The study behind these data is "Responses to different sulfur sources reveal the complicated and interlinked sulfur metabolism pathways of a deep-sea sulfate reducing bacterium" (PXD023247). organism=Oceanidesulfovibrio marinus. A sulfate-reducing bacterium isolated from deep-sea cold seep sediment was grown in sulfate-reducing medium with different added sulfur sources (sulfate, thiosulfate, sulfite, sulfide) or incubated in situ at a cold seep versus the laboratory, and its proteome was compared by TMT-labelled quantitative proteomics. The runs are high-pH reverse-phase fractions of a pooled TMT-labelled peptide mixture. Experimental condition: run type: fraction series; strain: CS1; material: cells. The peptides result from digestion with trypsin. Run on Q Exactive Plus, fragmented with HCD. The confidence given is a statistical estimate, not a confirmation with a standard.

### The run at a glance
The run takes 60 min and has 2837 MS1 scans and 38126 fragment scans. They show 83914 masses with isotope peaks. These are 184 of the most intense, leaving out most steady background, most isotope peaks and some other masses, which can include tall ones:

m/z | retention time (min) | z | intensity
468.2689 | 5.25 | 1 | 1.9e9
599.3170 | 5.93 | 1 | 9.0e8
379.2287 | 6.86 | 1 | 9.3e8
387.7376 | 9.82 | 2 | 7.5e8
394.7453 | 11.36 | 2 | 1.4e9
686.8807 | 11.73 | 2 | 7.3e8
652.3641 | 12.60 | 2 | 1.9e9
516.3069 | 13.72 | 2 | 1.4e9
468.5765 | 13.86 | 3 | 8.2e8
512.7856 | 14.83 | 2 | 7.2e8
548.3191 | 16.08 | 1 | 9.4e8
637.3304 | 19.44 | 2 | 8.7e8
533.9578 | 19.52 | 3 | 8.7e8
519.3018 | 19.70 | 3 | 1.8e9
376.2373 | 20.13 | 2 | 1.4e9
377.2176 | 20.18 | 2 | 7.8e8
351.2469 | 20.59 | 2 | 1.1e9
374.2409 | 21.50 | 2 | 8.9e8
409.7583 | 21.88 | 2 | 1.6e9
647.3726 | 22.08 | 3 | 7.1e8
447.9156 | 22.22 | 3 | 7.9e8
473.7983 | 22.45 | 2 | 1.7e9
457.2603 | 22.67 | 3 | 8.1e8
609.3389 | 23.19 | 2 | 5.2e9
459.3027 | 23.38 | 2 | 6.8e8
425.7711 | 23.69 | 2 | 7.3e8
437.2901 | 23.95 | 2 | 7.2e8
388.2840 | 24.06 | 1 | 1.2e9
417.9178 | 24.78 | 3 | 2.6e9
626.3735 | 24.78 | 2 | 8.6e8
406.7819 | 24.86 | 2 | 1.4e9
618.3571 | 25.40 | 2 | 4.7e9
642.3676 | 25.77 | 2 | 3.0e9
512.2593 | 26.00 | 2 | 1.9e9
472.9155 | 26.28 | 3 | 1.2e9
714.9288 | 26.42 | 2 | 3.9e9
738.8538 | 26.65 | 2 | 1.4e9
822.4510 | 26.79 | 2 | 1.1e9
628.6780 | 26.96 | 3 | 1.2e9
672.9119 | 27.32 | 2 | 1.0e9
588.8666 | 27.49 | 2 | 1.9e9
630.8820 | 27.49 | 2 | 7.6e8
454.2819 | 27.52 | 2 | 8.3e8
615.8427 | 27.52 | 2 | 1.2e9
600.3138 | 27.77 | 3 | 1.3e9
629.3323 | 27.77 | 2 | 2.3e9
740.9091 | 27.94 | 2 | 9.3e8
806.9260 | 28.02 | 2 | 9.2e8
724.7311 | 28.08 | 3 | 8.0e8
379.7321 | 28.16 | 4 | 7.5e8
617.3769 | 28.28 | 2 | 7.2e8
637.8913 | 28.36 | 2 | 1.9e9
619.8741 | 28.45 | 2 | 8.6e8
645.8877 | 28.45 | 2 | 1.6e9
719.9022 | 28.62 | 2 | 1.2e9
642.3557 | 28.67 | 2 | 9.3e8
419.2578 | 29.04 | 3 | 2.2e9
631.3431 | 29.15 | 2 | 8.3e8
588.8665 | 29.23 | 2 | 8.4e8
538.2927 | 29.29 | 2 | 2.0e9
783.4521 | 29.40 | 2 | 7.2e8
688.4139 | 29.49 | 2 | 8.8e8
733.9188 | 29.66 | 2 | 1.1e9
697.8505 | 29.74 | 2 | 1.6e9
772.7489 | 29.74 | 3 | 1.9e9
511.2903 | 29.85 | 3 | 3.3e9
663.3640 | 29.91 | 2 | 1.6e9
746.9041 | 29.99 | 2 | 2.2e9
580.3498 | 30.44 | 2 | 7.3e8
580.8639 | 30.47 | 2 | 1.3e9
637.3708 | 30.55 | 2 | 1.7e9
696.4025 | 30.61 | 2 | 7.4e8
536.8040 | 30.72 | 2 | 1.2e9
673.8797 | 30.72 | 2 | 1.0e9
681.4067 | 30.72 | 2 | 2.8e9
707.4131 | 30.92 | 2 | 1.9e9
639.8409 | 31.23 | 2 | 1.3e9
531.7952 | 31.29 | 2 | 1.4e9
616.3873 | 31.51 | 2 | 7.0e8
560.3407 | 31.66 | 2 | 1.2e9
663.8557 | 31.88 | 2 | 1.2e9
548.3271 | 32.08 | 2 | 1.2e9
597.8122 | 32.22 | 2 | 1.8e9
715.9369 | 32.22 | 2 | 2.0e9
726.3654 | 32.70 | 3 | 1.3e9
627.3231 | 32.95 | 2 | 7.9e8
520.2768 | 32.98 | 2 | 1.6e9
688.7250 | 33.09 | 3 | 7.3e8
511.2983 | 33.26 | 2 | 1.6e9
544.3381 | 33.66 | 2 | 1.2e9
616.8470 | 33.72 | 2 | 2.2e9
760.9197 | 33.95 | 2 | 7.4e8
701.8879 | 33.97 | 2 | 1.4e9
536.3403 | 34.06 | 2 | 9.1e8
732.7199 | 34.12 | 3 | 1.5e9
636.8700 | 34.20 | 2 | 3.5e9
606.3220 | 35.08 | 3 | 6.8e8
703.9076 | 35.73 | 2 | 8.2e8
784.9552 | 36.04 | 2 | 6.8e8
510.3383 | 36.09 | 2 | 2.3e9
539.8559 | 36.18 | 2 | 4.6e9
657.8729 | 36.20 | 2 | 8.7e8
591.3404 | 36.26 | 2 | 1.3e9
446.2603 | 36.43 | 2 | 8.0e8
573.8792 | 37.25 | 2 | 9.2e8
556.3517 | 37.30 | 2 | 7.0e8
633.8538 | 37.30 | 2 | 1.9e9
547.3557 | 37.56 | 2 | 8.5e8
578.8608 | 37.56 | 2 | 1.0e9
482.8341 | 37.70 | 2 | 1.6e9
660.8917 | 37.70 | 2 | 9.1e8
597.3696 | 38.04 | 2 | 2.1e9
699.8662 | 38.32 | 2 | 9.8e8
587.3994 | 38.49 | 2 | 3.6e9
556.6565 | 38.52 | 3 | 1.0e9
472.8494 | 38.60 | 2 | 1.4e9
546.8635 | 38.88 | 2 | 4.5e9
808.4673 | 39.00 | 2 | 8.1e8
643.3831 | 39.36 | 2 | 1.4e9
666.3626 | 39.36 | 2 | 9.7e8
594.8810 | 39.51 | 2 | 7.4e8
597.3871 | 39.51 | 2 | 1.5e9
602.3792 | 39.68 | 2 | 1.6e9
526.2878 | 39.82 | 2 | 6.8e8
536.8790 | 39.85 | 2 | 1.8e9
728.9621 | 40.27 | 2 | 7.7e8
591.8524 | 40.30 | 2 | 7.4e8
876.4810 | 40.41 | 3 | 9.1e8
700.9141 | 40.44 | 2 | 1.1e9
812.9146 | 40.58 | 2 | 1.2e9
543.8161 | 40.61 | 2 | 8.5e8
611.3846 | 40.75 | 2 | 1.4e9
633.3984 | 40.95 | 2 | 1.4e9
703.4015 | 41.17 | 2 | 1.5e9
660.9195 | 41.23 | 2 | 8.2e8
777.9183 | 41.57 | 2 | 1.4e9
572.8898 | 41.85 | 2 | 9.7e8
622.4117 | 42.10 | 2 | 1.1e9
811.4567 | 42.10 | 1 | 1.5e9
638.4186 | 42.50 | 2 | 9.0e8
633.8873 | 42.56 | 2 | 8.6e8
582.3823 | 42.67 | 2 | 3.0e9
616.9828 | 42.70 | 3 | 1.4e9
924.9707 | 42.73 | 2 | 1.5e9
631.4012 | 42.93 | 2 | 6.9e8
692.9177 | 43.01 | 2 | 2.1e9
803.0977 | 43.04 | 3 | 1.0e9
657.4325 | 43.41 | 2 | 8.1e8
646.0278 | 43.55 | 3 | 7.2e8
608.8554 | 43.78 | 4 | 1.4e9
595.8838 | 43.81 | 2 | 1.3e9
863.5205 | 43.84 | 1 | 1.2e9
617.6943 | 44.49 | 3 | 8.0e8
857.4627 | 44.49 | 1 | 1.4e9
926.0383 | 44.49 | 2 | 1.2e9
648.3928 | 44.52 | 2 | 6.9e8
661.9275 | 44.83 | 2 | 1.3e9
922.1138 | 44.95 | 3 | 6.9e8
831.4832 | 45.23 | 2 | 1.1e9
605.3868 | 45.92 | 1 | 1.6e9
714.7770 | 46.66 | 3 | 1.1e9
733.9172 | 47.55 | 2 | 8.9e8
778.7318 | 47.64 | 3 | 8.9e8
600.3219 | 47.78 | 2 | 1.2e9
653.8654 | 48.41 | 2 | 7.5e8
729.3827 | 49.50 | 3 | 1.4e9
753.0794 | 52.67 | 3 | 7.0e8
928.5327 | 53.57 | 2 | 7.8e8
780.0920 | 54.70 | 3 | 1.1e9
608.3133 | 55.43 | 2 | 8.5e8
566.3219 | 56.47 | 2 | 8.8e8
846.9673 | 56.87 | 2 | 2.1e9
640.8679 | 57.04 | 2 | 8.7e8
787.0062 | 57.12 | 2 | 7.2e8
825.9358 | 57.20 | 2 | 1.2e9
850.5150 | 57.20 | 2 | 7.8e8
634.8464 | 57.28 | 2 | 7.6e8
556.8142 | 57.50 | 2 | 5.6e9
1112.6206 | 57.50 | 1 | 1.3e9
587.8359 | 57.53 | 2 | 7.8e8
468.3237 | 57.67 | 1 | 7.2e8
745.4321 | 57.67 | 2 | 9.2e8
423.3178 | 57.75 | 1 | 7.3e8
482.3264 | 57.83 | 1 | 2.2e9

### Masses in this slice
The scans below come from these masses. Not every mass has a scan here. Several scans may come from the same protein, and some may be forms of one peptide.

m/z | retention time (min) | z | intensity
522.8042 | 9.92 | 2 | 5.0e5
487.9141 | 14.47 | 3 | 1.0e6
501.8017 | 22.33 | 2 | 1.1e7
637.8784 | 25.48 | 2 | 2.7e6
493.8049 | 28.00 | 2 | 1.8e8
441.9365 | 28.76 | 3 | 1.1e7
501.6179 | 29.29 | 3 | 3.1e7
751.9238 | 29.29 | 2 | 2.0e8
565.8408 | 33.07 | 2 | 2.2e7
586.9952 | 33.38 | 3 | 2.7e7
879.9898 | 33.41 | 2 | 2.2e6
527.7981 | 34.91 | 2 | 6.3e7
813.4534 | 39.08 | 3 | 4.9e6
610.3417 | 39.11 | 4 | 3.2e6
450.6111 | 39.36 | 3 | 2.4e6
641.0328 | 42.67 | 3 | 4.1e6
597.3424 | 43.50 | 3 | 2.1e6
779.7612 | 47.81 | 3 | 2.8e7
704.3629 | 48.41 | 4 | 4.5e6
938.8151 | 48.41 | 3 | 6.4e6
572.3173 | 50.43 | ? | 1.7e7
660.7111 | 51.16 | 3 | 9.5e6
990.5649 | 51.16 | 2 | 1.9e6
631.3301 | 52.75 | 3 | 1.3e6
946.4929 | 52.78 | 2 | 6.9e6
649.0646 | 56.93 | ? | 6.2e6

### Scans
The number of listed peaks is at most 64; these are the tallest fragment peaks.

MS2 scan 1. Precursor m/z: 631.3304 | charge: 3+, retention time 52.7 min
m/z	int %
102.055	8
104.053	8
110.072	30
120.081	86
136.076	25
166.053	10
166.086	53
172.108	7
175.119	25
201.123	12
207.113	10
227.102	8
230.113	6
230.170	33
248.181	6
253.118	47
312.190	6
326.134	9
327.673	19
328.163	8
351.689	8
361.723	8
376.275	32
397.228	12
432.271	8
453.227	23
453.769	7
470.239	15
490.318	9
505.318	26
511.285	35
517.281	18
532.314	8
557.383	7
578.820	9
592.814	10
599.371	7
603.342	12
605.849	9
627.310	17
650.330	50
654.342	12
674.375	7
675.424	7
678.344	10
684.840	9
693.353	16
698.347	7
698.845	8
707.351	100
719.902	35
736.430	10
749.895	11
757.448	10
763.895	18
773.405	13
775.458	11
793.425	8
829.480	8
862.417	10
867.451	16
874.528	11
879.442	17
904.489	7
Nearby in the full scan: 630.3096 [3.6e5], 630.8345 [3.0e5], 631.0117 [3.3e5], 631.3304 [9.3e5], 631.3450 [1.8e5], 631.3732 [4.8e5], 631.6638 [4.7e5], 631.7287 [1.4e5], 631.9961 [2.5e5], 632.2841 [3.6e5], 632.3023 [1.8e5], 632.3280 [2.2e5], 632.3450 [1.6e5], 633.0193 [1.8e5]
Putative peptide: [+229.1629]-VNVGHGLDYDNILSF
Assignment confidence: very high, 99%
Next best: nothing close
From: Pyridoxine 5'-phosphate synthase (pdxJ, A0A6P1ZJU8)
Explained peaks: [(110.072, "immonium H"), (120.081, "immonium F"), (136.076, "immonium Y"), (166.086, "y1"), (201.123, "int. LS"), (230.170, "tag ion"), (253.118, "y2"), (397.228, "b6++"), (453.769, "b7++"), (511.285, "b8++"), (592.814, "b9++"), (599.371, "b4"), (650.330, "b10++"), (698.347, "b11-H2O++"), (698.845, "b11-H2O++ isotope"), (707.351, "b11++"), (736.430, "b5"), (763.895, "b12++")]

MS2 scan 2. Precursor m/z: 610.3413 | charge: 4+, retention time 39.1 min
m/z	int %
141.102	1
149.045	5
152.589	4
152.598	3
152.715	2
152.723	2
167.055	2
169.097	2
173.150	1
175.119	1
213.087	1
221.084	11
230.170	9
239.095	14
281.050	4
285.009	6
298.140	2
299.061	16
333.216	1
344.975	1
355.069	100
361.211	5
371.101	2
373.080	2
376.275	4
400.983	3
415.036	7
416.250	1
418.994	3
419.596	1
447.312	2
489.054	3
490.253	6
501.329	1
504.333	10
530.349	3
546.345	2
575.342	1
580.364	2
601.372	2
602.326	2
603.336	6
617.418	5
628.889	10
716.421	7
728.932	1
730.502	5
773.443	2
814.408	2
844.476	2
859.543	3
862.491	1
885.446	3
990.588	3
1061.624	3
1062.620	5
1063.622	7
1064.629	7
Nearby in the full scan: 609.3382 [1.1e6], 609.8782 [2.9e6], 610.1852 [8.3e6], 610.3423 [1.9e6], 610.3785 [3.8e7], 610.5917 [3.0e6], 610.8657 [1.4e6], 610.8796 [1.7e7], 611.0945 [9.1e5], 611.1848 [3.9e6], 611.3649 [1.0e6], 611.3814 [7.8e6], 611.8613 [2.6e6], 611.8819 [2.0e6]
Putative peptide: [+229.1629]-WWPDAPAEPSANK[+229.1629]PGK[+229.1629]
Assignment confidence: high, 90%
Next best: nothing close
From: NADH-quinone oxidoreductase subunit B (nuoB, A0A6P1ZN19)
Explained peaks: [(230.170, "tag ion"), (376.275, "y1"), (416.250, "b1"), (419.596, "y8+++"), (501.329, "y5++"), (530.349, "y3"), (580.364, "y7++"), (602.326, "b2"), (628.889, "y8++"), (728.932, "y10++"), (814.408, "b4"), (885.446, "b5")]
Likely interfering peptide: [+229.1629]-MELLGAK[+229.1629], charge 2, m/z 610.38; its peaks: y2 447.312, b2 490.253, y3 504.333, b3 603.336, y4 617.418, b4 716.421, y5 730.502, b5 773.443, b6 844.476, y6 859.543

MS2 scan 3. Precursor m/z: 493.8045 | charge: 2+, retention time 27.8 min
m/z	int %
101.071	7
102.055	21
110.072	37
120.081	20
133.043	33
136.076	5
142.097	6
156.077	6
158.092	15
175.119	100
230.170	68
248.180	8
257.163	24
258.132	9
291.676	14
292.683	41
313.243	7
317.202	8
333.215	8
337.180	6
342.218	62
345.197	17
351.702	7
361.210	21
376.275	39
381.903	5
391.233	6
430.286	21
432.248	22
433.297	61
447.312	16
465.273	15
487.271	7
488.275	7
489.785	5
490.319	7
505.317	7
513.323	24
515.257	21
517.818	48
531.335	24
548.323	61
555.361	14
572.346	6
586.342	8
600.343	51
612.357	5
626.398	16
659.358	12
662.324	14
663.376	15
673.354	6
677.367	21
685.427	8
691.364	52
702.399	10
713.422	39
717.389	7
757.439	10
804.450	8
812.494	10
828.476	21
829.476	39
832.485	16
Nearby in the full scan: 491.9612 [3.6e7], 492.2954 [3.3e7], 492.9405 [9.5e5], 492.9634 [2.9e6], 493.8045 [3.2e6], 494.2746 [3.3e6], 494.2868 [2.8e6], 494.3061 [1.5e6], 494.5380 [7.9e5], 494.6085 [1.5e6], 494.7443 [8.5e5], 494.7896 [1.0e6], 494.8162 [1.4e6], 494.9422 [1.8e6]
Putative peptide: [+229.1629]-MAPALVR
Assignment confidence: high, 95%
Next best: nothing close
From: NADH-quinone oxidoreductase subunit B (nuoB, A0A6P1ZN19)
Explained peaks: [(158.092, "y1-NH3"), (175.119, "y1"), (230.170, "tag ion"), (257.163, "y2-NH3"), (333.215, "a1"), (361.210, "b1"), (432.248, "b2"), (555.361, "y5"), (572.346, "a4"), (600.343, "b4"), (626.398, "y6"), (685.427, "a5"), (713.422, "b5"), (812.494, "b6")]

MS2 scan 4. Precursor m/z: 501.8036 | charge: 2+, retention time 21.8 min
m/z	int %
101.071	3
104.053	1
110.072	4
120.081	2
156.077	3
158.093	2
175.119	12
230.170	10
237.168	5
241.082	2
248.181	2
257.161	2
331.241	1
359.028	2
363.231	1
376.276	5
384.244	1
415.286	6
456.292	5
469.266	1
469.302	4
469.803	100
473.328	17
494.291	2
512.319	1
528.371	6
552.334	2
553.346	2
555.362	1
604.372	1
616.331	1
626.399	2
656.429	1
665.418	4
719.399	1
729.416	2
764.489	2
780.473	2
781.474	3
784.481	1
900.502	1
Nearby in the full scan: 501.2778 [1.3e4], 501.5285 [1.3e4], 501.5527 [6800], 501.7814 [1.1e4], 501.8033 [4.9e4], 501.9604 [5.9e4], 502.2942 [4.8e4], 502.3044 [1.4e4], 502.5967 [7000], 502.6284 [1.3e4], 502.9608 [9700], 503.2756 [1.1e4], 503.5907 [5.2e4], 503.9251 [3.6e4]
Relative to scan 3, this peptide measures about 16.00 Da heavier. The peaks in common include scan 3's y1, y5 and y6. Shifted by that mass: scan 3's b4 to 616.331, b5 to 729.416.
Putative peptide: [+229.1629]-M[+15.9949]APALVR
Assignment confidence: high, 90%
Next best: nothing close
From: NADH-quinone oxidoreductase subunit B (nuoB, A0A6P1ZN19)
Explained peaks: [(104.053, "immonium M"), (158.093, "y1-NH3"), (175.119, "y1"), (230.170, "tag ion"), (257.161, "y2-NH3"), (384.244, "b2-CH4SO"), (469.803, "p-CH4SO++"), (552.334, "b4-CH4SO"), (555.362, "y5"), (616.331, "b4"), (626.399, "y6"), (665.418, "b5-CH4SO"), (729.416, "b5"), (764.489, "b6-CH4SO")]

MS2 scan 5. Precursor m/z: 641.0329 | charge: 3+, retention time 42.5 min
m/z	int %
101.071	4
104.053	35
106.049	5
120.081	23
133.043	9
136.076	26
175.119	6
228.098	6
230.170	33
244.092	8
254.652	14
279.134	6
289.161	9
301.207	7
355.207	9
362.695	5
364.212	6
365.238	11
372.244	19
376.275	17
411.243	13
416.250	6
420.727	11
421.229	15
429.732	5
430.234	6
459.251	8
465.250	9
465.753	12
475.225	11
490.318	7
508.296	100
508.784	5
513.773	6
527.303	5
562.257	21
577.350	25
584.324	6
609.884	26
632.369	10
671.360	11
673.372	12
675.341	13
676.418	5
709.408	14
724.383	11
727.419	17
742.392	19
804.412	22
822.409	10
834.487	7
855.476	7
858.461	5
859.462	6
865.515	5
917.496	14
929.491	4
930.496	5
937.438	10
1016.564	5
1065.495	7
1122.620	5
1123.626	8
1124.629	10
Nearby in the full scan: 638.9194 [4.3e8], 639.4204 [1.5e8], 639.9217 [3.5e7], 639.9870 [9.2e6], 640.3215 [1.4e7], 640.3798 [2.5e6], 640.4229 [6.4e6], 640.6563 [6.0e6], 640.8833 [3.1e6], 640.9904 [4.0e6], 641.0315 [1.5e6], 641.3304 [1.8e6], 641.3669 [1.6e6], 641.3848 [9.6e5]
Putative peptide: [+229.1629]-QSDLMIVAGTVSNK[+229.1629]
Assignment confidence: very high, 99%
Next best: nothing close
From: NADH-quinone oxidoreductase subunit B (nuoB, A0A6P1ZN19)
Explained peaks: [(101.071, "immonium Q"), (104.053, "immonium M"), (230.170, "tag ion"), (376.275, "y1"), (490.318, "y2"), (577.350, "y3"), (673.372, "b4"), (676.418, "y4"), (804.412, "b5"), (834.487, "y6"), (917.496, "b6"), (1016.564, "b7")]

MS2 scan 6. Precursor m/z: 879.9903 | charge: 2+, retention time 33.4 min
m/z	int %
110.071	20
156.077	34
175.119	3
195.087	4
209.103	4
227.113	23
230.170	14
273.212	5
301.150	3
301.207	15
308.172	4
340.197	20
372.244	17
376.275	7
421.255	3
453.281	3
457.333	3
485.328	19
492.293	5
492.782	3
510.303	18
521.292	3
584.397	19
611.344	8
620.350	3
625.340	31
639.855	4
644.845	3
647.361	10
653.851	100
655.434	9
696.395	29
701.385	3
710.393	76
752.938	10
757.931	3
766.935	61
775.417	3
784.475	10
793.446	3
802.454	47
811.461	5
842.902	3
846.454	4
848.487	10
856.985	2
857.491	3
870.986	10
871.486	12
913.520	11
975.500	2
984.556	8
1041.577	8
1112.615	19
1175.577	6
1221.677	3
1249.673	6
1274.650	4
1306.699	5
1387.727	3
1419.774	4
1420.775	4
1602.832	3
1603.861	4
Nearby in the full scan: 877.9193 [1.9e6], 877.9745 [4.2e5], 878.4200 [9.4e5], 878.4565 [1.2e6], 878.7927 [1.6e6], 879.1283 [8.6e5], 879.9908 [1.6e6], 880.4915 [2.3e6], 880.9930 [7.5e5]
Putative peptide: [+229.1629]-AALVAEEAGAHGIIAH
Assignment confidence: very high, 99%
Next best: nothing close
From: Pyridoxine 5'-phosphate synthase (pdxJ, A0A6P1ZJU8)
Explained peaks: [(110.071, "immonium H"), (156.077, "y1"), (195.087, "int. HG"), (209.103, "y2-H2O"), (227.113, "y2"), (230.170, "tag ion"), (273.212, "a1"), (301.207, "b1"), (308.172, "int. HGI"), (340.197, "y3"), (372.244, "b2"), (421.255, "int. HGII"), (453.281, "y4"), (457.333, "a3"), (485.328, "b3"), (510.303, "y5"), (584.397, "b4"), (625.340, "b11++"), (644.845, "b12-H2O++"), (647.361, "y6"), (653.851, "b12++"), (655.434, "b5"), (701.385, "b13-H2O++"), (710.393, "b13++"), (757.931, "b14-H2O++"), (766.935, "b14++"), (775.417, "y8"), (784.475, "b6"), (793.446, "b15-H2O++"), (802.454, "b15++"), (846.454, "y9"), (870.986, "p-H2O++"), (871.486, "p-H2O++ isotope"), (913.520, "b7"), (975.500, "y10"), (984.556, "b8"), (1041.577, "b9"), (1112.615, "b10"), (1175.577, "y12"), (1221.677, "a11"), (1249.673, "b11"), (1274.650, "y13"), (1306.699, "b12"), (1387.727, "y14"), (1419.774, "b13"), (1420.775, "b13 isotope")]

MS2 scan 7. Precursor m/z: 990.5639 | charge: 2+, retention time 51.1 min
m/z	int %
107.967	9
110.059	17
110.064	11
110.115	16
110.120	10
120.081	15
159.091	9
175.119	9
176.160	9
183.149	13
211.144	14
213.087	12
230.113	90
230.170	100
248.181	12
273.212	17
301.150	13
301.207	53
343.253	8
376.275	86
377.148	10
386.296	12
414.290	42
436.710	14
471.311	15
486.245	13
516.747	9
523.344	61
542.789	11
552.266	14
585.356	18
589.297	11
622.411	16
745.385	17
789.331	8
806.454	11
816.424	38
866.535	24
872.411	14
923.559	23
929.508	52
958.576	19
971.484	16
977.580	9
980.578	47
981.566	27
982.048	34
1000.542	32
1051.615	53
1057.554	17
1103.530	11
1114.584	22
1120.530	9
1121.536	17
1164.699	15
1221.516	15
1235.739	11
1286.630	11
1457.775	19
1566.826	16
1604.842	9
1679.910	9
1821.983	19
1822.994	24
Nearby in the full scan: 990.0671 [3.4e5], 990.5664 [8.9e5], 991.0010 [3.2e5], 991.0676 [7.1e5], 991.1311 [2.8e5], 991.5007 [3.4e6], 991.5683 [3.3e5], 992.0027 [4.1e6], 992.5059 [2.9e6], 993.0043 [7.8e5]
Putative peptide: [+229.1629]-ALGNC[+57.0215]AIAGGPFVFK[+229.1629]
Assignment confidence: very high, 99%
Next best: nothing close
From: NADH-quinone oxidoreductase subunit B (nuoB, A0A6P1ZN19)
Explained peaks: [(120.081, "immonium F"), (230.170, "tag ion"), (273.212, "a1"), (301.207, "b1"), (376.275, "y1"), (386.296, "a2"), (414.290, "b2"), (471.311, "b3"), (523.344, "y2"), (585.356, "b4"), (622.411, "y3"), (745.385, "b5"), (816.424, "b6"), (866.535, "y5"), (923.559, "y6"), (929.508, "b7"), (980.578, "y7"), (982.048, "p-NH3++"), (1000.542, "b8"), (1051.615, "y8"), (1057.554, "b9"), (1114.584, "b10"), (1164.699, "y9"), (1235.739, "y10"), (1457.775, "b13"), (1566.826, "y13"), (1604.842, "b14"), (1679.910, "y14")]

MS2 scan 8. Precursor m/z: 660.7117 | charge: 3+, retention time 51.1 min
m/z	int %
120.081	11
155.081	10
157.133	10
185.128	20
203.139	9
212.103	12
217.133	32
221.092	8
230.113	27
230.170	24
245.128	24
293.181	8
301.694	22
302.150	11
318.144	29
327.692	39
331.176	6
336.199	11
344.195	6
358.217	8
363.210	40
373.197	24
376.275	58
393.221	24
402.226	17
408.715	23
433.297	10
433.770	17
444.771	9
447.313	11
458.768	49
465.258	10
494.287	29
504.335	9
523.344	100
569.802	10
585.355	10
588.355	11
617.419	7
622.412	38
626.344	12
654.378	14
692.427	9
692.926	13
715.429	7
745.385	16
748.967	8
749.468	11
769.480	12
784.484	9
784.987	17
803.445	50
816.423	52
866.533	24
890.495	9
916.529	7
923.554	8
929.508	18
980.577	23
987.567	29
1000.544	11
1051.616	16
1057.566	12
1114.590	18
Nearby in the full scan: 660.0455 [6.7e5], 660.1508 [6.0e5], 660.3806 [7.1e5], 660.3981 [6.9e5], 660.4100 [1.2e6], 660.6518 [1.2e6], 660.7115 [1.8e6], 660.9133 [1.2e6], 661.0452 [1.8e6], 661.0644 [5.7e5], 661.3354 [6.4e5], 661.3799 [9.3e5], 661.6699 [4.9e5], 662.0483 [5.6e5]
The same neutral mass as scan 7, at another charge and at about the same time. Recurring here: scan 7's b10, y1, y2, y3, y5, y6, y7 and y8.
Putative peptide: [+229.1629]-ALGNC[+57.0215]AIAGGPFVFK[+229.1629]
Assignment confidence: very high, 99%
Next best: nothing close
From: NADH-quinone oxidoreductase subunit B (nuoB, A0A6P1ZN19)
Explained peaks: [(120.081, "immonium F"), (212.103, "int. GGP"), (230.170, "tag ion"), (302.150, "int. GPF"), (344.195, "int. PFV"), (376.275, "y1"), (433.770, "y5++"), (523.344, "y2"), (585.355, "b4"), (622.412, "y3"), (745.385, "b5"), (769.480, "y4"), (816.423, "b6"), (866.533, "y5"), (923.554, "y6"), (929.508, "b7"), (980.577, "y7"), (1000.544, "b8"), (1051.616, "y8"), (1057.566, "b9"), (1114.590, "b10")]

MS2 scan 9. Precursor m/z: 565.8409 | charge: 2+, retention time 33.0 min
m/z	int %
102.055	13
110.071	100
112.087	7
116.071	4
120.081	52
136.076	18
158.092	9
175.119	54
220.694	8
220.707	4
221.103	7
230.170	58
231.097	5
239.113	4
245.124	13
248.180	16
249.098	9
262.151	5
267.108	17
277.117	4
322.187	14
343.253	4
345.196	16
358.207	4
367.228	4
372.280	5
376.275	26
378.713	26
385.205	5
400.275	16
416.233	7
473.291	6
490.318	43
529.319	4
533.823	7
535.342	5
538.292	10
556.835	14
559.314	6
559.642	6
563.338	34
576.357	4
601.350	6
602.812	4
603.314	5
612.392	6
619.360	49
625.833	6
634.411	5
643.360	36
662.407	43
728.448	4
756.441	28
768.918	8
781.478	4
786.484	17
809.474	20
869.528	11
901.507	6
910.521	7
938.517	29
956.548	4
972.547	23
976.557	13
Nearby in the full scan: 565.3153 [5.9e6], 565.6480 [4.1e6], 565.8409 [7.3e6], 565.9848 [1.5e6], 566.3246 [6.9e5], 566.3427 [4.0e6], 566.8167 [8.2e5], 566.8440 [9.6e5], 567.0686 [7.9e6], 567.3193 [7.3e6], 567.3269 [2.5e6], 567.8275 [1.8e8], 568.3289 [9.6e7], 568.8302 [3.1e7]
Putative peptide: [+229.1629]-DALNIISR
Assignment confidence: very high, 99%
Next best: nothing close
From: DUF814 domain-containing protein (DQK91_19960, A0A6P1ZAX1)
Explained peaks: [(112.087, "immonium R-NH3"), (158.092, "y1-NH3"), (175.119, "y1"), (230.170, "tag ion"), (245.124, "y2-NH3"), (262.151, "y2"), (345.196, "b1"), (358.207, "y3-NH3"), (416.233, "b2"), (529.319, "b3"), (556.835, "p-H2O++"), (643.360, "b4"), (728.448, "a5"), (756.441, "b5"), (786.484, "y7"), (869.528, "b6")]
Likely interfering peptide: [+229.1629]-GLYVFEHENK[+229.1629], charge 3, m/z 565.31; its peaks: y1 376.275, b2 400.275, y2 490.318, b3 563.338, y3 619.360, b4 662.407, b5 809.474, b6 938.517

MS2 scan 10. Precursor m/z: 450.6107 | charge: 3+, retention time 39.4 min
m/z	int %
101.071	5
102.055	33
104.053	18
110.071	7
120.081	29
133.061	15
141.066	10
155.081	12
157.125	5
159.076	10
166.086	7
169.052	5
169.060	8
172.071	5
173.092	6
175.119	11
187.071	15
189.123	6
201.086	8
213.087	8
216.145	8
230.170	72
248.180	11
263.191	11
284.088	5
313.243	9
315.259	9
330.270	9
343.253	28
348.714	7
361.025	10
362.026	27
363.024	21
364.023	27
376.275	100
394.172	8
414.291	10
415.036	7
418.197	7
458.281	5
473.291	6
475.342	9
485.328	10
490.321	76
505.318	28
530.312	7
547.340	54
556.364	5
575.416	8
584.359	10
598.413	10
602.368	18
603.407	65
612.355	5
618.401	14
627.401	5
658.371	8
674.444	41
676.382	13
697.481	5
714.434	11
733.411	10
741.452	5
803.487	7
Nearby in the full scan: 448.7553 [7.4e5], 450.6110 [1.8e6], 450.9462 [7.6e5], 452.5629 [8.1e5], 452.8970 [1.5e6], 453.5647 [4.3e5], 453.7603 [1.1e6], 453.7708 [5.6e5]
Putative peptide: [+229.1629]-IFLAEGNK[+229.1629]
Assignment confidence: very high, 99%
Next best: nothing close
From: PEP-CTERM system TPR-repeat protein PrsT (prsT, A0A6P1ZFK3)
Explained peaks: [(102.055, "immonium E"), (120.081, "immonium F"), (159.076, "int. EG-CO"), (169.060, "int. EG-H2O"), (172.071, "int. GN"), (173.092, "int. AE-CO"), (187.071, "int. EG"), (201.086, "int. AE"), (230.170, "tag ion"), (315.259, "a1"), (343.253, "b1"), (376.275, "y1"), (473.291, "y2-NH3"), (490.321, "b2"), (530.312, "y3-NH3"), (547.340, "y3"), (575.416, "a3"), (603.407, "b3"), (658.371, "y4-H2O"), (674.444, "b4"), (676.382, "y4"), (803.487, "b5")]

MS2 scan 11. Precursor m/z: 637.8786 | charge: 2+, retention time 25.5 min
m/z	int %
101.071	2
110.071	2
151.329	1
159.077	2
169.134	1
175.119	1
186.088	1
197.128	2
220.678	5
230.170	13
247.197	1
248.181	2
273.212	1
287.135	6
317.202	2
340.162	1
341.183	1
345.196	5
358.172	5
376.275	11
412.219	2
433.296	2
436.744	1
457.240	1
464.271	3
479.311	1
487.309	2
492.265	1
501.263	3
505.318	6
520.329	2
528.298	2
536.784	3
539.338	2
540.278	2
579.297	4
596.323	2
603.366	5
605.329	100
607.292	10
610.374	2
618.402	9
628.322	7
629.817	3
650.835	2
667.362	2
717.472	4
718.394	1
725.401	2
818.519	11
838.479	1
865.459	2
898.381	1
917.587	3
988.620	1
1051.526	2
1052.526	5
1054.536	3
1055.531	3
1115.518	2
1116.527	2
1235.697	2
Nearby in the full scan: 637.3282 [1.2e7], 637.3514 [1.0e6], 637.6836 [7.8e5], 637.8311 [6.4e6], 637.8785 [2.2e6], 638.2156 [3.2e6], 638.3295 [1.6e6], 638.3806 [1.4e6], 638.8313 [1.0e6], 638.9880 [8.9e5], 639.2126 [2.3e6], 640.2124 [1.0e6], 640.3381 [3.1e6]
Putative peptide: TGQAVTVLEK[+229.1629]
Assignment confidence: very high, 99%
Next best: nothing close
From: PEP-CTERM system TPR-repeat protein PrsT (prsT, A0A6P1ZFK3)
Explained peaks: [(101.071, "immonium Q"), (159.077, "b2"), (230.170, "tag ion"), (287.135, "b3"), (340.162, "b4-H2O"), (358.172, "b4"), (376.275, "y1"), (457.240, "b5"), (487.309, "y2-H2O"), (505.318, "y2"), (540.278, "b6-H2O"), (618.402, "y3"), (717.472, "y4"), (818.519, "y5"), (917.587, "y6"), (988.620, "y7")]

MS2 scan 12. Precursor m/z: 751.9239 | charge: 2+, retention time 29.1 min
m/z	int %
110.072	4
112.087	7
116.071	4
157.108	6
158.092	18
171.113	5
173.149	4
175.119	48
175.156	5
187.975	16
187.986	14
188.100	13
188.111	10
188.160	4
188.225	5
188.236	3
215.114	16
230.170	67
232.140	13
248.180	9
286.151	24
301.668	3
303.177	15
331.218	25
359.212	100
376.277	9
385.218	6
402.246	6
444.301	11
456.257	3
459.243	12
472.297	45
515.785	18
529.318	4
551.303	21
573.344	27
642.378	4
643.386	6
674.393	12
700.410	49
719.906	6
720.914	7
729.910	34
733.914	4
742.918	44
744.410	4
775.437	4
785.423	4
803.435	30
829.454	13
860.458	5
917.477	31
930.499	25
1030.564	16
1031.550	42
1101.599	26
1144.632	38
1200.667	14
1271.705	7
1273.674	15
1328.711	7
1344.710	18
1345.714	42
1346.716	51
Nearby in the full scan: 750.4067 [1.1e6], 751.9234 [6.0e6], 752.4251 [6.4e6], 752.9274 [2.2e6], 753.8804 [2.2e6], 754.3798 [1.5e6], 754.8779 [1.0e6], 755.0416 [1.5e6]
Putative peptide: [+229.1629]-ELTTEGGLAVAGR
Assignment confidence: very high, 99%
Next best: nothing close
From: Pyridoxine 5'-phosphate synthase (pdxJ, A0A6P1ZJU8)
Explained peaks: [(112.087, "immonium R-NH3"), (157.108, "y1-H2O"), (158.092, "y1-NH3"), (171.113, "int. GL"), (175.119, "y1"), (215.114, "y2-NH3"), (230.170, "tag ion"), (232.140, "y2"), (286.151, "y3-NH3"), (303.177, "y3"), (331.218, "a1"), (359.212, "b1"), (385.218, "y4-NH3"), (402.246, "y4"), (444.301, "a2"), (456.257, "y5-NH3"), (472.297, "b2"), (573.344, "b3"), (643.386, "y7"), (674.393, "b4"), (700.410, "y8"), (742.918, "p-H2O++"), (775.437, "a5"), (785.423, "b5-H2O"), (803.435, "b5"), (829.454, "y9"), (860.458, "b6"), (917.477, "b7"), (930.499, "y10"), (1030.564, "b8"), (1031.550, "y11"), (1101.599, "b9"), (1144.632, "y12"), (1200.667, "b10"), (1271.705, "b11")]

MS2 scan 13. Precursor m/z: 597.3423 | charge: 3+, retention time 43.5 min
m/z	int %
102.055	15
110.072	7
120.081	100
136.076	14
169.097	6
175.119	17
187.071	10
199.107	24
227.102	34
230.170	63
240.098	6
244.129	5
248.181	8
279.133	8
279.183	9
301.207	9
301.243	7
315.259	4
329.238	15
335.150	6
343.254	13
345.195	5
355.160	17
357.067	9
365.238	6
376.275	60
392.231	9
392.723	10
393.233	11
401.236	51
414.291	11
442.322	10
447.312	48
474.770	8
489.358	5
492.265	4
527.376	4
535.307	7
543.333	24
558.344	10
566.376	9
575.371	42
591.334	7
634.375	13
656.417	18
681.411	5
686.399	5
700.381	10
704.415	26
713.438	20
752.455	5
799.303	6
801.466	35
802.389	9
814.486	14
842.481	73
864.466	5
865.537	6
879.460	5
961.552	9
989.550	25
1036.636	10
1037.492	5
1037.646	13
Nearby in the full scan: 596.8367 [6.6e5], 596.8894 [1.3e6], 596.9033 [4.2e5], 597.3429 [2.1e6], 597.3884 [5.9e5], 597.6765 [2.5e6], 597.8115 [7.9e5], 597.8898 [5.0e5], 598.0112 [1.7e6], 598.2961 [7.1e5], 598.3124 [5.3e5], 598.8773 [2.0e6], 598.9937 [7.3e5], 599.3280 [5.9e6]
Putative peptide: [+229.1629]-ALELGEFPEQAK[+229.1629]
Assignment confidence: very high, 99%
Next best: nothing close
From: PEP-CTERM system TPR-repeat protein PrsT (prsT, A0A6P1ZFK3)
Explained peaks: [(102.055, "immonium E"), (120.081, "immonium F"), (187.071, "int. GE"), (199.107, "int. PE-CO"), (227.102, "int. PE"), (230.170, "tag ion"), (301.207, "b1"), (355.160, "int. PEQ"), (376.275, "y1"), (392.231, "y5-H2O++"), (392.723, "y5-NH3++"), (401.236, "y5++"), (414.291, "b2"), (447.312, "y2"), (474.770, "y6++"), (543.333, "b3"), (558.344, "y3-NH3"), (575.371, "y3"), (591.334, "p-H2O+++"), (656.417, "b4"), (686.399, "y4-H2O"), (704.415, "y4"), (713.438, "b5"), (801.466, "y5"), (814.486, "a6"), (842.481, "b6"), (961.552, "a7"), (989.550, "b7")]

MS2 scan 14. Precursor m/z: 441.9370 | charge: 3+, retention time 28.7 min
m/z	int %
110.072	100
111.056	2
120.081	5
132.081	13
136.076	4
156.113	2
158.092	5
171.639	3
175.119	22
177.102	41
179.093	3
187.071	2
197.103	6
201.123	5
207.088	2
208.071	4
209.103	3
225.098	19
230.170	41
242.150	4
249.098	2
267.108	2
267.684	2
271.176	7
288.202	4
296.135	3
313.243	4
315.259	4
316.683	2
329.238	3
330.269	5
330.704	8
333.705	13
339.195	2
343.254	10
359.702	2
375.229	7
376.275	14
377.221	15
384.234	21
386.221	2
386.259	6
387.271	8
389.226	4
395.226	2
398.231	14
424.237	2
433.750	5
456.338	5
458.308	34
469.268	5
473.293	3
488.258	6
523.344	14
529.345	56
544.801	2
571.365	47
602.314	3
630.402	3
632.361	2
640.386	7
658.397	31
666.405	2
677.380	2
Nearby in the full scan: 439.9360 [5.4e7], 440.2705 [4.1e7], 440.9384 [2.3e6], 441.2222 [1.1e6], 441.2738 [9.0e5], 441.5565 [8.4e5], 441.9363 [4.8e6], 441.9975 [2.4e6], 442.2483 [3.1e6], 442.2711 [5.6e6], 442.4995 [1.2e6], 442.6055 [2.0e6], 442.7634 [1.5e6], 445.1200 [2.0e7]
Putative peptide: [+229.1629]-ILDSHAAVLR
Assignment confidence: very high, 99%
Next best: nothing close
From: Glycosyltransferase (E8L03_19415, A0ABX6NML0)
Explained peaks: [(110.072, "immonium H"), (158.092, "y1-NH3"), (175.119, "y1"), (197.103, "int. SH-CO"), (207.088, "int. SH-H2O"), (209.103, "int. HA"), (225.098, "int. SH"), (230.170, "tag ion"), (242.150, "int. AAV"), (271.176, "y2-NH3"), (288.202, "y2"), (296.135, "int. SHA"), (315.259, "a1"), (333.705, "y6++"), (343.254, "b1"), (377.221, "y7++"), (387.271, "y3"), (389.226, "b5-H2O++"), (398.231, "b5++"), (433.750, "b6++"), (456.338, "b2"), (458.308, "y4"), (469.268, "b7++"), (529.345, "y5"), (571.365, "b3"), (630.402, "a4"), (640.386, "b4-H2O"), (658.397, "b4"), (666.405, "y6")]

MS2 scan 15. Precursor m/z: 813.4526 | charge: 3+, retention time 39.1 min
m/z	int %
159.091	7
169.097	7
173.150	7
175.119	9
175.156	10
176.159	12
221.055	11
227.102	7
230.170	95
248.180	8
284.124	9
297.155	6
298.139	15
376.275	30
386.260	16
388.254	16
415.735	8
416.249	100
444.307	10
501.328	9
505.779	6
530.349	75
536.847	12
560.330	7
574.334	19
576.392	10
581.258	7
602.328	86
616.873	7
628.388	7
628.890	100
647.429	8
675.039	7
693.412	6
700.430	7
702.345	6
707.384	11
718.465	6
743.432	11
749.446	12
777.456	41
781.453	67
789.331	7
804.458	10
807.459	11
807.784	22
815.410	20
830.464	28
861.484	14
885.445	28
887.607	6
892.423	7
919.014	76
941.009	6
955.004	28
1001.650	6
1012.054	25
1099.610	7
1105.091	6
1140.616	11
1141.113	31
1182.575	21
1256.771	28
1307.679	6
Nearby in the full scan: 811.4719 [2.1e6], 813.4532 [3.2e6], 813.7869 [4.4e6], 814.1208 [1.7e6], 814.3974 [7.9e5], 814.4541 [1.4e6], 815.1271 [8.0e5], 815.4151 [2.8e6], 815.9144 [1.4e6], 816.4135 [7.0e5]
Same neutral mass as scan 2, at another charge and at about the same time. Recurring here: that scan's b1, b2, b5, y1, y3, y5++ and y8++.
Putative peptide: [+229.1629]-WWPDAPAEPSANK[+229.1629]PGK[+229.1629]
Assignment confidence: very high, 99%
Next best: nothing close
From: NADH-quinone oxidoreductase subunit B (nuoB, A0A6P1ZN19)
Explained peaks: [(159.091, "immonium W"), (169.097, "int. AP"), (227.102, "int. EP"), (230.170, "tag ion"), (284.124, "int. PDA"), (298.139, "int. PAE"), (376.275, "y1"), (388.254, "a1"), (416.249, "b1"), (444.307, "y4++"), (501.328, "y5++"), (530.349, "y3"), (536.847, "y6++"), (574.334, "a2"), (581.258, "int. PDAPAE"), (602.328, "b2"), (628.890, "y8++"), (675.039, "y15+++"), (693.412, "y9++"), (777.456, "y11++"), (804.458, "y12-NH3++"), (807.784, "p-NH3+++"), (861.484, "y13-H2O++"), (885.445, "b5"), (887.607, "y4"), (919.014, "y14++"), (955.004, "b13++"), (1001.650, "y5"), (1012.054, "y15++"), (1182.575, "b8"), (1256.771, "y8")]

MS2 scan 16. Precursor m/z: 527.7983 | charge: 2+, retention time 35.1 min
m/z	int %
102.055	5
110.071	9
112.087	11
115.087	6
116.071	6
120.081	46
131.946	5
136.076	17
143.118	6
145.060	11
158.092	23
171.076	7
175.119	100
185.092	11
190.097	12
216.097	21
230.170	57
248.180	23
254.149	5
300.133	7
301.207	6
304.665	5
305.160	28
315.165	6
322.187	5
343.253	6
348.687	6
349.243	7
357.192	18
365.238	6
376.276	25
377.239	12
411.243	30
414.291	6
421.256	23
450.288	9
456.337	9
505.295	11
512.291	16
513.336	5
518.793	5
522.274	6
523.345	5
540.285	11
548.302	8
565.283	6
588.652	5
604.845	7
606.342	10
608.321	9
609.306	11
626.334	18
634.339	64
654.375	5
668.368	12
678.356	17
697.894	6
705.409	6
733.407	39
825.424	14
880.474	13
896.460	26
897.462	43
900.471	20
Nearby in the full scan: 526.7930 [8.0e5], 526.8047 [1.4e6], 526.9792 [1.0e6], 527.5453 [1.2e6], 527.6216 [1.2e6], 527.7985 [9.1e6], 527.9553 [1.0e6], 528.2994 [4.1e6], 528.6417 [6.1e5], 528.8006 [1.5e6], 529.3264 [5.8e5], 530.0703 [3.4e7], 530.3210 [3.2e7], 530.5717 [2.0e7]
Putative peptide: [+229.1629]-FGAEVFR
Assignment confidence: high, 90%
Next best: nothing close
From: NADH-quinone oxidoreductase subunit B (nuoB, A0A6P1ZN19)
Explained peaks: [(102.055, "immonium E"), (112.087, "immonium R-NH3"), (120.081, "immonium F"), (158.092, "y1-NH3"), (175.119, "y1"), (230.170, "tag ion"), (305.160, "y2-NH3"), (322.187, "y2"), (349.243, "a1"), (377.239, "b1"), (421.256, "y3"), (505.295, "b3"), (518.793, "p-H2O++"), (606.342, "a4"), (634.339, "b4"), (678.356, "y6"), (705.409, "a5"), (733.407, "b5"), (880.474, "b6")]

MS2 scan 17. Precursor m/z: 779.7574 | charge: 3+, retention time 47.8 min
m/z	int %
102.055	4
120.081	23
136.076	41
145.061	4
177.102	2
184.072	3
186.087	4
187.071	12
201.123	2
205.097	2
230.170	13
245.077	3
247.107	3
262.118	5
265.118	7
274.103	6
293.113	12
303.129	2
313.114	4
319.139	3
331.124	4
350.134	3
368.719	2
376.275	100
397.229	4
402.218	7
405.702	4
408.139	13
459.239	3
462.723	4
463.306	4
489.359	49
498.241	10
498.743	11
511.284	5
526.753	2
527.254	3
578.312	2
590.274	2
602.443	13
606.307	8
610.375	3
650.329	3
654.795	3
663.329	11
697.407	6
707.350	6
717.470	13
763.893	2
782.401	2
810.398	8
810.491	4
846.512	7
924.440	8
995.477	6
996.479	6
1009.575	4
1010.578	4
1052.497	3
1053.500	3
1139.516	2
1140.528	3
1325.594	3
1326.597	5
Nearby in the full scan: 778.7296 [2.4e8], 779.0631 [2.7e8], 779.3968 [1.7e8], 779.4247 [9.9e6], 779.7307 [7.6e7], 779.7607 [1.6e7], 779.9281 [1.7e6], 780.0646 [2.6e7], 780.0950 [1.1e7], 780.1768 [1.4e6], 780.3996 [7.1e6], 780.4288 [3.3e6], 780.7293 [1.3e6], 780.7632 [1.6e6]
Putative peptide: [+229.1629]-VNVGHGLDYDNILSFSK[+229.1629] with an M+1 precursor
Assignment confidence: high, 85%
Next best: nothing close
From: Pyridoxine 5'-phosphate synthase (pdxJ, A0A6P1ZJU8)
Explained peaks: [(120.081, "immonium F"), (136.076, "immonium Y"), (230.170, "tag ion"), (368.719, "b5++"), (376.275, "y1"), (397.229, "b6++"), (463.306, "y2"), (511.284, "b8++"), (610.375, "y3"), (650.329, "b10++"), (697.407, "y4"), (707.350, "b11++"), (763.893, "b12++"), (810.491, "y5")]

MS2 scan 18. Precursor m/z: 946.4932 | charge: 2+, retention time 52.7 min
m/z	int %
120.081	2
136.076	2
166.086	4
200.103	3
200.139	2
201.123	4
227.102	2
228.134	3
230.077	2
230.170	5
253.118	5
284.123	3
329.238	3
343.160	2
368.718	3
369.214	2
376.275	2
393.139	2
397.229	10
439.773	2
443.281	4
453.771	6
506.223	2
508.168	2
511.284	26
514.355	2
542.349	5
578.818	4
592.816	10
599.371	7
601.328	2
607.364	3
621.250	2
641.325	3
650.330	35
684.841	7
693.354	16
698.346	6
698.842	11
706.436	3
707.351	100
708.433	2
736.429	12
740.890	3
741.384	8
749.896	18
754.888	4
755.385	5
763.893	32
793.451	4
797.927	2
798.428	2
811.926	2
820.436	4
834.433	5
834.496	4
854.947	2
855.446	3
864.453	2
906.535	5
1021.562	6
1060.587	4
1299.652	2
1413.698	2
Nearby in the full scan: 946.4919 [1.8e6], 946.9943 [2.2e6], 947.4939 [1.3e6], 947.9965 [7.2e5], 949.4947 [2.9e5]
The same neutral mass as scan 1, at another charge and at about the same time. Shared peaks include that scan's b7++, b8++, b9++, b10++, b11++, b12++, y1 and y2.
Putative peptide: [+229.1629]-VNVGHGLDYDNILSF
Assignment confidence: very high, 99%
Next best: nothing close
From: Pyridoxine 5'-phosphate synthase (pdxJ, A0A6P1ZJU8)
Explained peaks: [(120.081, "immonium F"), (136.076, "immonium Y"), (166.086, "y1"), (200.139, "int. NI-CO"), (201.123, "int. LS"), (228.134, "int. NI"), (230.077, "int. DN"), (230.170, "tag ion"), (253.118, "y2"), (329.238, "b1"), (343.160, "int. DNI"), (393.139, "int. YDN"), (443.281, "b2"), (453.771, "b7++"), (506.223, "int. YDNI"), (508.168, "int. DYDN"), (511.284, "b8++"), (514.355, "a3"), (542.349, "b3"), (592.816, "b9++"), (599.371, "b4"), (641.325, "b10-H2O++"), (650.330, "b10++"), (698.346, "b11-H2O++"), (698.842, "b11-NH3++"), (707.351, "b11++"), (708.433, "a5"), (736.429, "b5"), (754.888, "b12-H2O++"), (755.385, "b12-NH3++"), (763.893, "b12++"), (793.451, "b6"), (811.926, "b13-NH3++"), (820.436, "b13++"), (854.947, "b14-H2O++"), (855.446, "b14-NH3++"), (906.535, "b7"), (1021.562, "b8"), (1299.652, "b10"), (1413.698, "b11")]

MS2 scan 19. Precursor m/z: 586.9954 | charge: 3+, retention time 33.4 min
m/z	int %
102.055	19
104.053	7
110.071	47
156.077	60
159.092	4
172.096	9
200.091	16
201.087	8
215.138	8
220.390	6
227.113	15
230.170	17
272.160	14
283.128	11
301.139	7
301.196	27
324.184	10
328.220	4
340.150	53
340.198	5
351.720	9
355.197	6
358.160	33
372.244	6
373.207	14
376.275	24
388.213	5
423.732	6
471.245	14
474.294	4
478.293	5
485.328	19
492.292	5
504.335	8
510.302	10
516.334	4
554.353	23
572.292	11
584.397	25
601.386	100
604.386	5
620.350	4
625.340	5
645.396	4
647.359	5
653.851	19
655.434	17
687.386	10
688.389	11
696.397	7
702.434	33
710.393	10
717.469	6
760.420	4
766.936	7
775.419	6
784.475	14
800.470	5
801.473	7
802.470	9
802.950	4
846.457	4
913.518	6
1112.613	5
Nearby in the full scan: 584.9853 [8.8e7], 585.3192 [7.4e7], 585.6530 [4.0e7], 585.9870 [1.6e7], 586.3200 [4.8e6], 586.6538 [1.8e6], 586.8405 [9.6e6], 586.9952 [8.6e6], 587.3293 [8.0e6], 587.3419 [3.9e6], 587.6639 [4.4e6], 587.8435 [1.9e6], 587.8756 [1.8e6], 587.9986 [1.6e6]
Same neutral mass as scan 6, at another charge and at about the same time. Recurring here: that scan's b14++, y1, y2, y3, y5, y6, y8 and y9.
Putative peptide: [+229.1629]-AALVAEEAGAHGIIAH
Assignment confidence: very high, 99%
Next best: nothing close
From: Pyridoxine 5'-phosphate synthase (pdxJ, A0A6P1ZJU8)
Explained peaks: [(102.055, "immonium E"), (110.071, "immonium H"), (156.077, "y1"), (227.113, "y2"), (230.170, "tag ion"), (324.184, "y6++"), (340.198, "y3"), (372.244, "b2"), (388.213, "y8++"), (423.732, "y9++"), (485.328, "b3"), (510.302, "y5"), (584.397, "b4"), (625.340, "b11++"), (647.359, "y6"), (653.851, "b12++"), (655.434, "b5"), (710.393, "b13++"), (766.936, "b14++"), (775.419, "y8"), (784.475, "b6"), (846.457, "y9"), (913.518, "b7"), (1112.613, "b10")]

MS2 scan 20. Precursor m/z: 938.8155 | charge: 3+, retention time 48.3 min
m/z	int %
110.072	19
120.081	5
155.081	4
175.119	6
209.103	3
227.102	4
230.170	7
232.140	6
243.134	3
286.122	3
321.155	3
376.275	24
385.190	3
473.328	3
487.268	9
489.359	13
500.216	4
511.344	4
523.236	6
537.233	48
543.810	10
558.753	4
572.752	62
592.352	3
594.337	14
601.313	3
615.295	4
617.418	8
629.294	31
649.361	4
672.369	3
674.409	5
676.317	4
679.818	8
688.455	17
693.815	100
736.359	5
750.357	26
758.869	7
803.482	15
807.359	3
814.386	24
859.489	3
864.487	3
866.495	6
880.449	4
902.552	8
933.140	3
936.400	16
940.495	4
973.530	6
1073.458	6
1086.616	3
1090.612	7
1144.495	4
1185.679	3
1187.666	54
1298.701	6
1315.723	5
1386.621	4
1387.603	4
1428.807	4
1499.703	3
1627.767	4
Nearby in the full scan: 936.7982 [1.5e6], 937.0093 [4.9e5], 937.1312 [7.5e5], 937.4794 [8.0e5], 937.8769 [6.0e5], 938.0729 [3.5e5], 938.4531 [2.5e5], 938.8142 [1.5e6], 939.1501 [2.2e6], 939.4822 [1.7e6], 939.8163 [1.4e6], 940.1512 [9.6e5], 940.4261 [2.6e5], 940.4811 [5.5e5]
Putative peptide: [+229.1629]-GMEEMEHALEIQPGMVDAQIK[+229.1629]
Assignment confidence: very high, 99%
Next best: nothing close
From: PEP-CTERM system TPR-repeat protein PrsT (prsT, A0A6P1ZFK3)
Explained peaks: [(110.072, "immonium H"), (155.081, "int. PG"), (209.103, "int. HA"), (230.170, "tag ion"), (243.134, "int. LE"), (286.122, "int. PGM"), (376.275, "y1"), (385.190, "int. PGMV"), (489.359, "y2"), (500.216, "int. PGMVD"), (537.233, "b7++"), (572.752, "b8++"), (594.337, "y9++"), (617.418, "y3"), (629.294, "b9++"), (649.361, "y10-H2O++"), (676.317, "b4"), (688.455, "y4"), (693.815, "b10++"), (750.357, "b11++"), (803.482, "y5"), (807.359, "b5"), (814.386, "b12++"), (902.552, "y6"), (933.140, "p-NH3+++"), (936.400, "b6"), (1073.458, "b7"), (1090.612, "y8"), (1144.495, "b8"), (1187.666, "y9"), (1298.701, "y10-NH3"), (1315.723, "y10"), (1386.621, "b10"), (1428.807, "y11"), (1499.703, "b11"), (1627.767, "b12")]

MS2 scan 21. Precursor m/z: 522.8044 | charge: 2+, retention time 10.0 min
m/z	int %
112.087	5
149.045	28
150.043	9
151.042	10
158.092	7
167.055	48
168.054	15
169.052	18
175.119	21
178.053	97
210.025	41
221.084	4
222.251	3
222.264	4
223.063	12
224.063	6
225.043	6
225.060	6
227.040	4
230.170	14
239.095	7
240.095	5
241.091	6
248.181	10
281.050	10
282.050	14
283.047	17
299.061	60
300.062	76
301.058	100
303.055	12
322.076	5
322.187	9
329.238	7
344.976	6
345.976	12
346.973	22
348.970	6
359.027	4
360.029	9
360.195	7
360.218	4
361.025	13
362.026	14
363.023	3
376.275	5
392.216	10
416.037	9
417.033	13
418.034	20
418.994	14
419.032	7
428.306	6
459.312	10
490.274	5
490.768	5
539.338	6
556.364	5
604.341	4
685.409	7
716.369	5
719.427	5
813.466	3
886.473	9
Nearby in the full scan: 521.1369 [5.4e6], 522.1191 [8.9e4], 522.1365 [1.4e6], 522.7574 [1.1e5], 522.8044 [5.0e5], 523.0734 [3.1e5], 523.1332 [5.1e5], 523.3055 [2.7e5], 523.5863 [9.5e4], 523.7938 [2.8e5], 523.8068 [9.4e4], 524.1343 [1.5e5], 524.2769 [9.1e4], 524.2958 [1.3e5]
Putative peptide: [+229.1629]-VVQEQGR
Assignment confidence: high, 90%
Next best: nothing close
From: DUF814 domain-containing protein (DQK91_19960, A0A6P1ZAX1)
Explained peaks: [(112.087, "immonium R-NH3"), (158.092, "y1-NH3"), (175.119, "y1"), (230.170, "tag ion"), (329.238, "b1"), (360.195, "y3"), (428.306, "b2"), (539.338, "b3-NH3"), (556.364, "b3"), (685.409, "b4"), (716.369, "y6"), (813.466, "b5")]

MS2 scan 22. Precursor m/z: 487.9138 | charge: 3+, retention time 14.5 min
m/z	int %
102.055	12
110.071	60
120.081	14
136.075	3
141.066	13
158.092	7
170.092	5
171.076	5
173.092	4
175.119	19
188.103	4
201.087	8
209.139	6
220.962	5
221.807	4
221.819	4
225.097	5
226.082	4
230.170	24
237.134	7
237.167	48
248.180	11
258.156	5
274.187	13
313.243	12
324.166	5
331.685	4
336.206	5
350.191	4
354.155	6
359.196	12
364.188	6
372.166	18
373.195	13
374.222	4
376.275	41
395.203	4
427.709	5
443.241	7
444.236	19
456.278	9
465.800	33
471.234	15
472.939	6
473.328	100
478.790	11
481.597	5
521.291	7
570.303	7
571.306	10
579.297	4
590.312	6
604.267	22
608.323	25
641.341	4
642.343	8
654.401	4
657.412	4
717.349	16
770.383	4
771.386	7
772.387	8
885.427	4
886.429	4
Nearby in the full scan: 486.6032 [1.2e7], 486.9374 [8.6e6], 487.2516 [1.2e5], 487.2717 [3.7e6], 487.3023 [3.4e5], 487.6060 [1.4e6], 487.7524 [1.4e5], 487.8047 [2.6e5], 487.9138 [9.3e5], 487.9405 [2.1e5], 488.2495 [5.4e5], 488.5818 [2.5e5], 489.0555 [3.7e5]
Putative peptide: [+229.1629]-SGFSHIDEQGR
Assignment confidence: very high, 99%
Next best: nothing close
From: Cyclic pyranopterin monophosphate synthase (moaC, A0A6P1ZH41)
Explained peaks: [(102.055, "immonium E"), (110.071, "immonium H"), (120.081, "immonium F"), (158.092, "y1-NH3"), (175.119, "y1"), (230.170, "tag ion"), (354.155, "int. FSH-H2O"), (364.188, "b5-H2O++"), (372.166, "int. FSH"), (373.195, "b5++"), (374.222, "b2"), (427.709, "y7++"), (521.291, "b3"), (590.312, "b4-H2O"), (604.267, "y5"), (608.323, "b4"), (717.349, "y6")]

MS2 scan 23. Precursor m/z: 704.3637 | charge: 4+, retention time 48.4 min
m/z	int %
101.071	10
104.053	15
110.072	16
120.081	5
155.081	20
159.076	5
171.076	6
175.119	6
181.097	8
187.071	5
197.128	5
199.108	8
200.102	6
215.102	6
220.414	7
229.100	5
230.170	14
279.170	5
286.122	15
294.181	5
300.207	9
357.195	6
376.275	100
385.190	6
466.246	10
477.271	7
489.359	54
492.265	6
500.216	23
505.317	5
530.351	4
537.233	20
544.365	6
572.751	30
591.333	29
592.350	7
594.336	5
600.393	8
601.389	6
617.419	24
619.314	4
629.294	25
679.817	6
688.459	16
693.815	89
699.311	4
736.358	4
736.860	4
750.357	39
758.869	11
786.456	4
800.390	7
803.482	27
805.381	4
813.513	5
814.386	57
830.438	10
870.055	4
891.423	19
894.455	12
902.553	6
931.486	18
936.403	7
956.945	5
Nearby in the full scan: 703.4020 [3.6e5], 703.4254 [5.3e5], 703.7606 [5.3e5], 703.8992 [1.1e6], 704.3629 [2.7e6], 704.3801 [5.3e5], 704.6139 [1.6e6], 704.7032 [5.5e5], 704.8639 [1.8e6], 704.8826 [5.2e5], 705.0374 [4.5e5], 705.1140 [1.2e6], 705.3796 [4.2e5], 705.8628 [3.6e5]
The same neutral mass as scan 20, in a different charge state and at about the same time. Recurring here: that scan's b12++, y1, y2, y3, y4, y5, y6 and y9++.
Putative peptide: [+229.1629]-GMEEMEHALEIQPGMVDAQIK[+229.1629]
Assignment confidence: very high, 99%
Next best: nothing close
From: PEP-CTERM system TPR-repeat protein PrsT (prsT, A0A6P1ZFK3)
Explained peaks: [(101.071, "immonium Q"), (104.053, "immonium M"), (110.072, "immonium H"), (155.081, "int. PG"), (159.076, "int. DA-CO"), (187.071, "int. DA"), (200.102, "int. AQ"), (215.102, "int. VD"), (230.170, "tag ion"), (286.122, "int. PGM"), (376.275, "y1"), (385.190, "int. PGMV"), (489.359, "y2"), (500.216, "int. PGMVD"), (537.233, "b7++"), (572.751, "b8++"), (594.336, "y9++"), (600.393, "y3-NH3"), (617.419, "y3"), (629.294, "b9++"), (688.459, "y4"), (693.815, "b10++"), (750.357, "b11++"), (786.456, "y5-NH3"), (803.482, "y5"), (805.381, "b12-H2O++"), (814.386, "b12++"), (891.423, "b14++"), (902.553, "y6"), (936.403, "b6"), (956.945, "b15++")]

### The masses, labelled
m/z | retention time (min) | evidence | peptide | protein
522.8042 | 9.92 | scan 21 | [+229.1629]-VVQEQGR | DUF814 domain-containing protein (A0A6P1ZAX1)
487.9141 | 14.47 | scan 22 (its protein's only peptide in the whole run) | [+229.1629]-SGFSHIDEQGR | moaC (rests on one peptide)
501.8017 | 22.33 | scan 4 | [+229.1629]-M[+15.9949]APALVR | nuoB
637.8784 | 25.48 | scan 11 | TGQAVTVLEK[+229.1629] | prsT
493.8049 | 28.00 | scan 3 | [+229.1629]-MAPALVR | nuoB
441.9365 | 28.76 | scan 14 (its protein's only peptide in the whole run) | [+229.1629]-ILDSHAAVLR | Glycosyltransferase (A0ABX6NML0) (rests on one peptide)
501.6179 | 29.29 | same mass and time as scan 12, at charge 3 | [+229.1629]-ELTTEGGLAVAGR | pdxJ
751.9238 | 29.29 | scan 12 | [+229.1629]-ELTTEGGLAVAGR | pdxJ
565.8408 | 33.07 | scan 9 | [+229.1629]-DALNIISR | DUF814 domain-containing protein (A0A6P1ZAX1)
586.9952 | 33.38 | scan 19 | [+229.1629]-AALVAEEAGAHGIIAH | pdxJ
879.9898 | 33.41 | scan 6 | [+229.1629]-AALVAEEAGAHGIIAH | pdxJ
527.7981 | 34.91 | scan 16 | [+229.1629]-FGAEVFR | nuoB
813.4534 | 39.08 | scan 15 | [+229.1629]-WWPDAPAEPSANK[+229.1629]PGK[+229.1629] | nuoB
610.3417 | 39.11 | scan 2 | [+229.1629]-WWPDAPAEPSANK[+229.1629]PGK[+229.1629] | nuoB
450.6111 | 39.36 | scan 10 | [+229.1629]-IFLAEGNK[+229.1629] | prsT
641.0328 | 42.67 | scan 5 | [+229.1629]-QSDLMIVAGTVSNK[+229.1629] | nuoB
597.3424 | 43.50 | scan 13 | [+229.1629]-ALELGEFPEQAK[+229.1629] | prsT
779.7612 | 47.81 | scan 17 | [+229.1629]-VNVGHGLDYDNILSFSK[+229.1629] with an M+1 precursor | pdxJ
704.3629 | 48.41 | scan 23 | [+229.1629]-GMEEMEHALEIQPGMVDAQIK[+229.1629] | prsT
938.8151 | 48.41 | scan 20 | [+229.1629]-GMEEMEHALEIQPGMVDAQIK[+229.1629] | prsT
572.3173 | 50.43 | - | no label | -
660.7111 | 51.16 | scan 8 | [+229.1629]-ALGNC[+57.0215]AIAGGPFVFK[+229.1629] | nuoB
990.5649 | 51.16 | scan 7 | [+229.1629]-ALGNC[+57.0215]AIAGGPFVFK[+229.1629] | nuoB
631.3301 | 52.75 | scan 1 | [+229.1629]-VNVGHGLDYDNILSF | pdxJ
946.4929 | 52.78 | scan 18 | [+229.1629]-VNVGHGLDYDNILSF | pdxJ
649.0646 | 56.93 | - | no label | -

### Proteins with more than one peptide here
- Scans 1, 6, 12, 17, 18 and 19: 4 peptides of Pyridoxine 5'-phosphate synthase (pdxJ, A0A6P1ZJU8). These scans cover residues 28-43, 98-110 and 187-203 of its 241 residues.
- Scans 2, 3, 4, 5, 7, 8, 15 and 16: 5 peptides of NADH-quinone oxidoreductase subunit B (nuoB, A0A6P1ZN19). These scans cover residues 63-69, 74-94, 107-121 and 166-181 of its 181 residues.
- Scans 9 and 21: 2 peptides of DUF814 domain-containing protein (DQK91_19960, A0A6P1ZAX1). These scans cover residues 22-28 and 123-130 of its 344 residues.
- Scans 10, 11, 13, 20 and 23: 4 peptides of PEP-CTERM system TPR-repeat protein PrsT (prsT, A0A6P1ZFK3). These scans cover residues 461-481, 587-594, 897-906 and 941-952 of its 966 residues.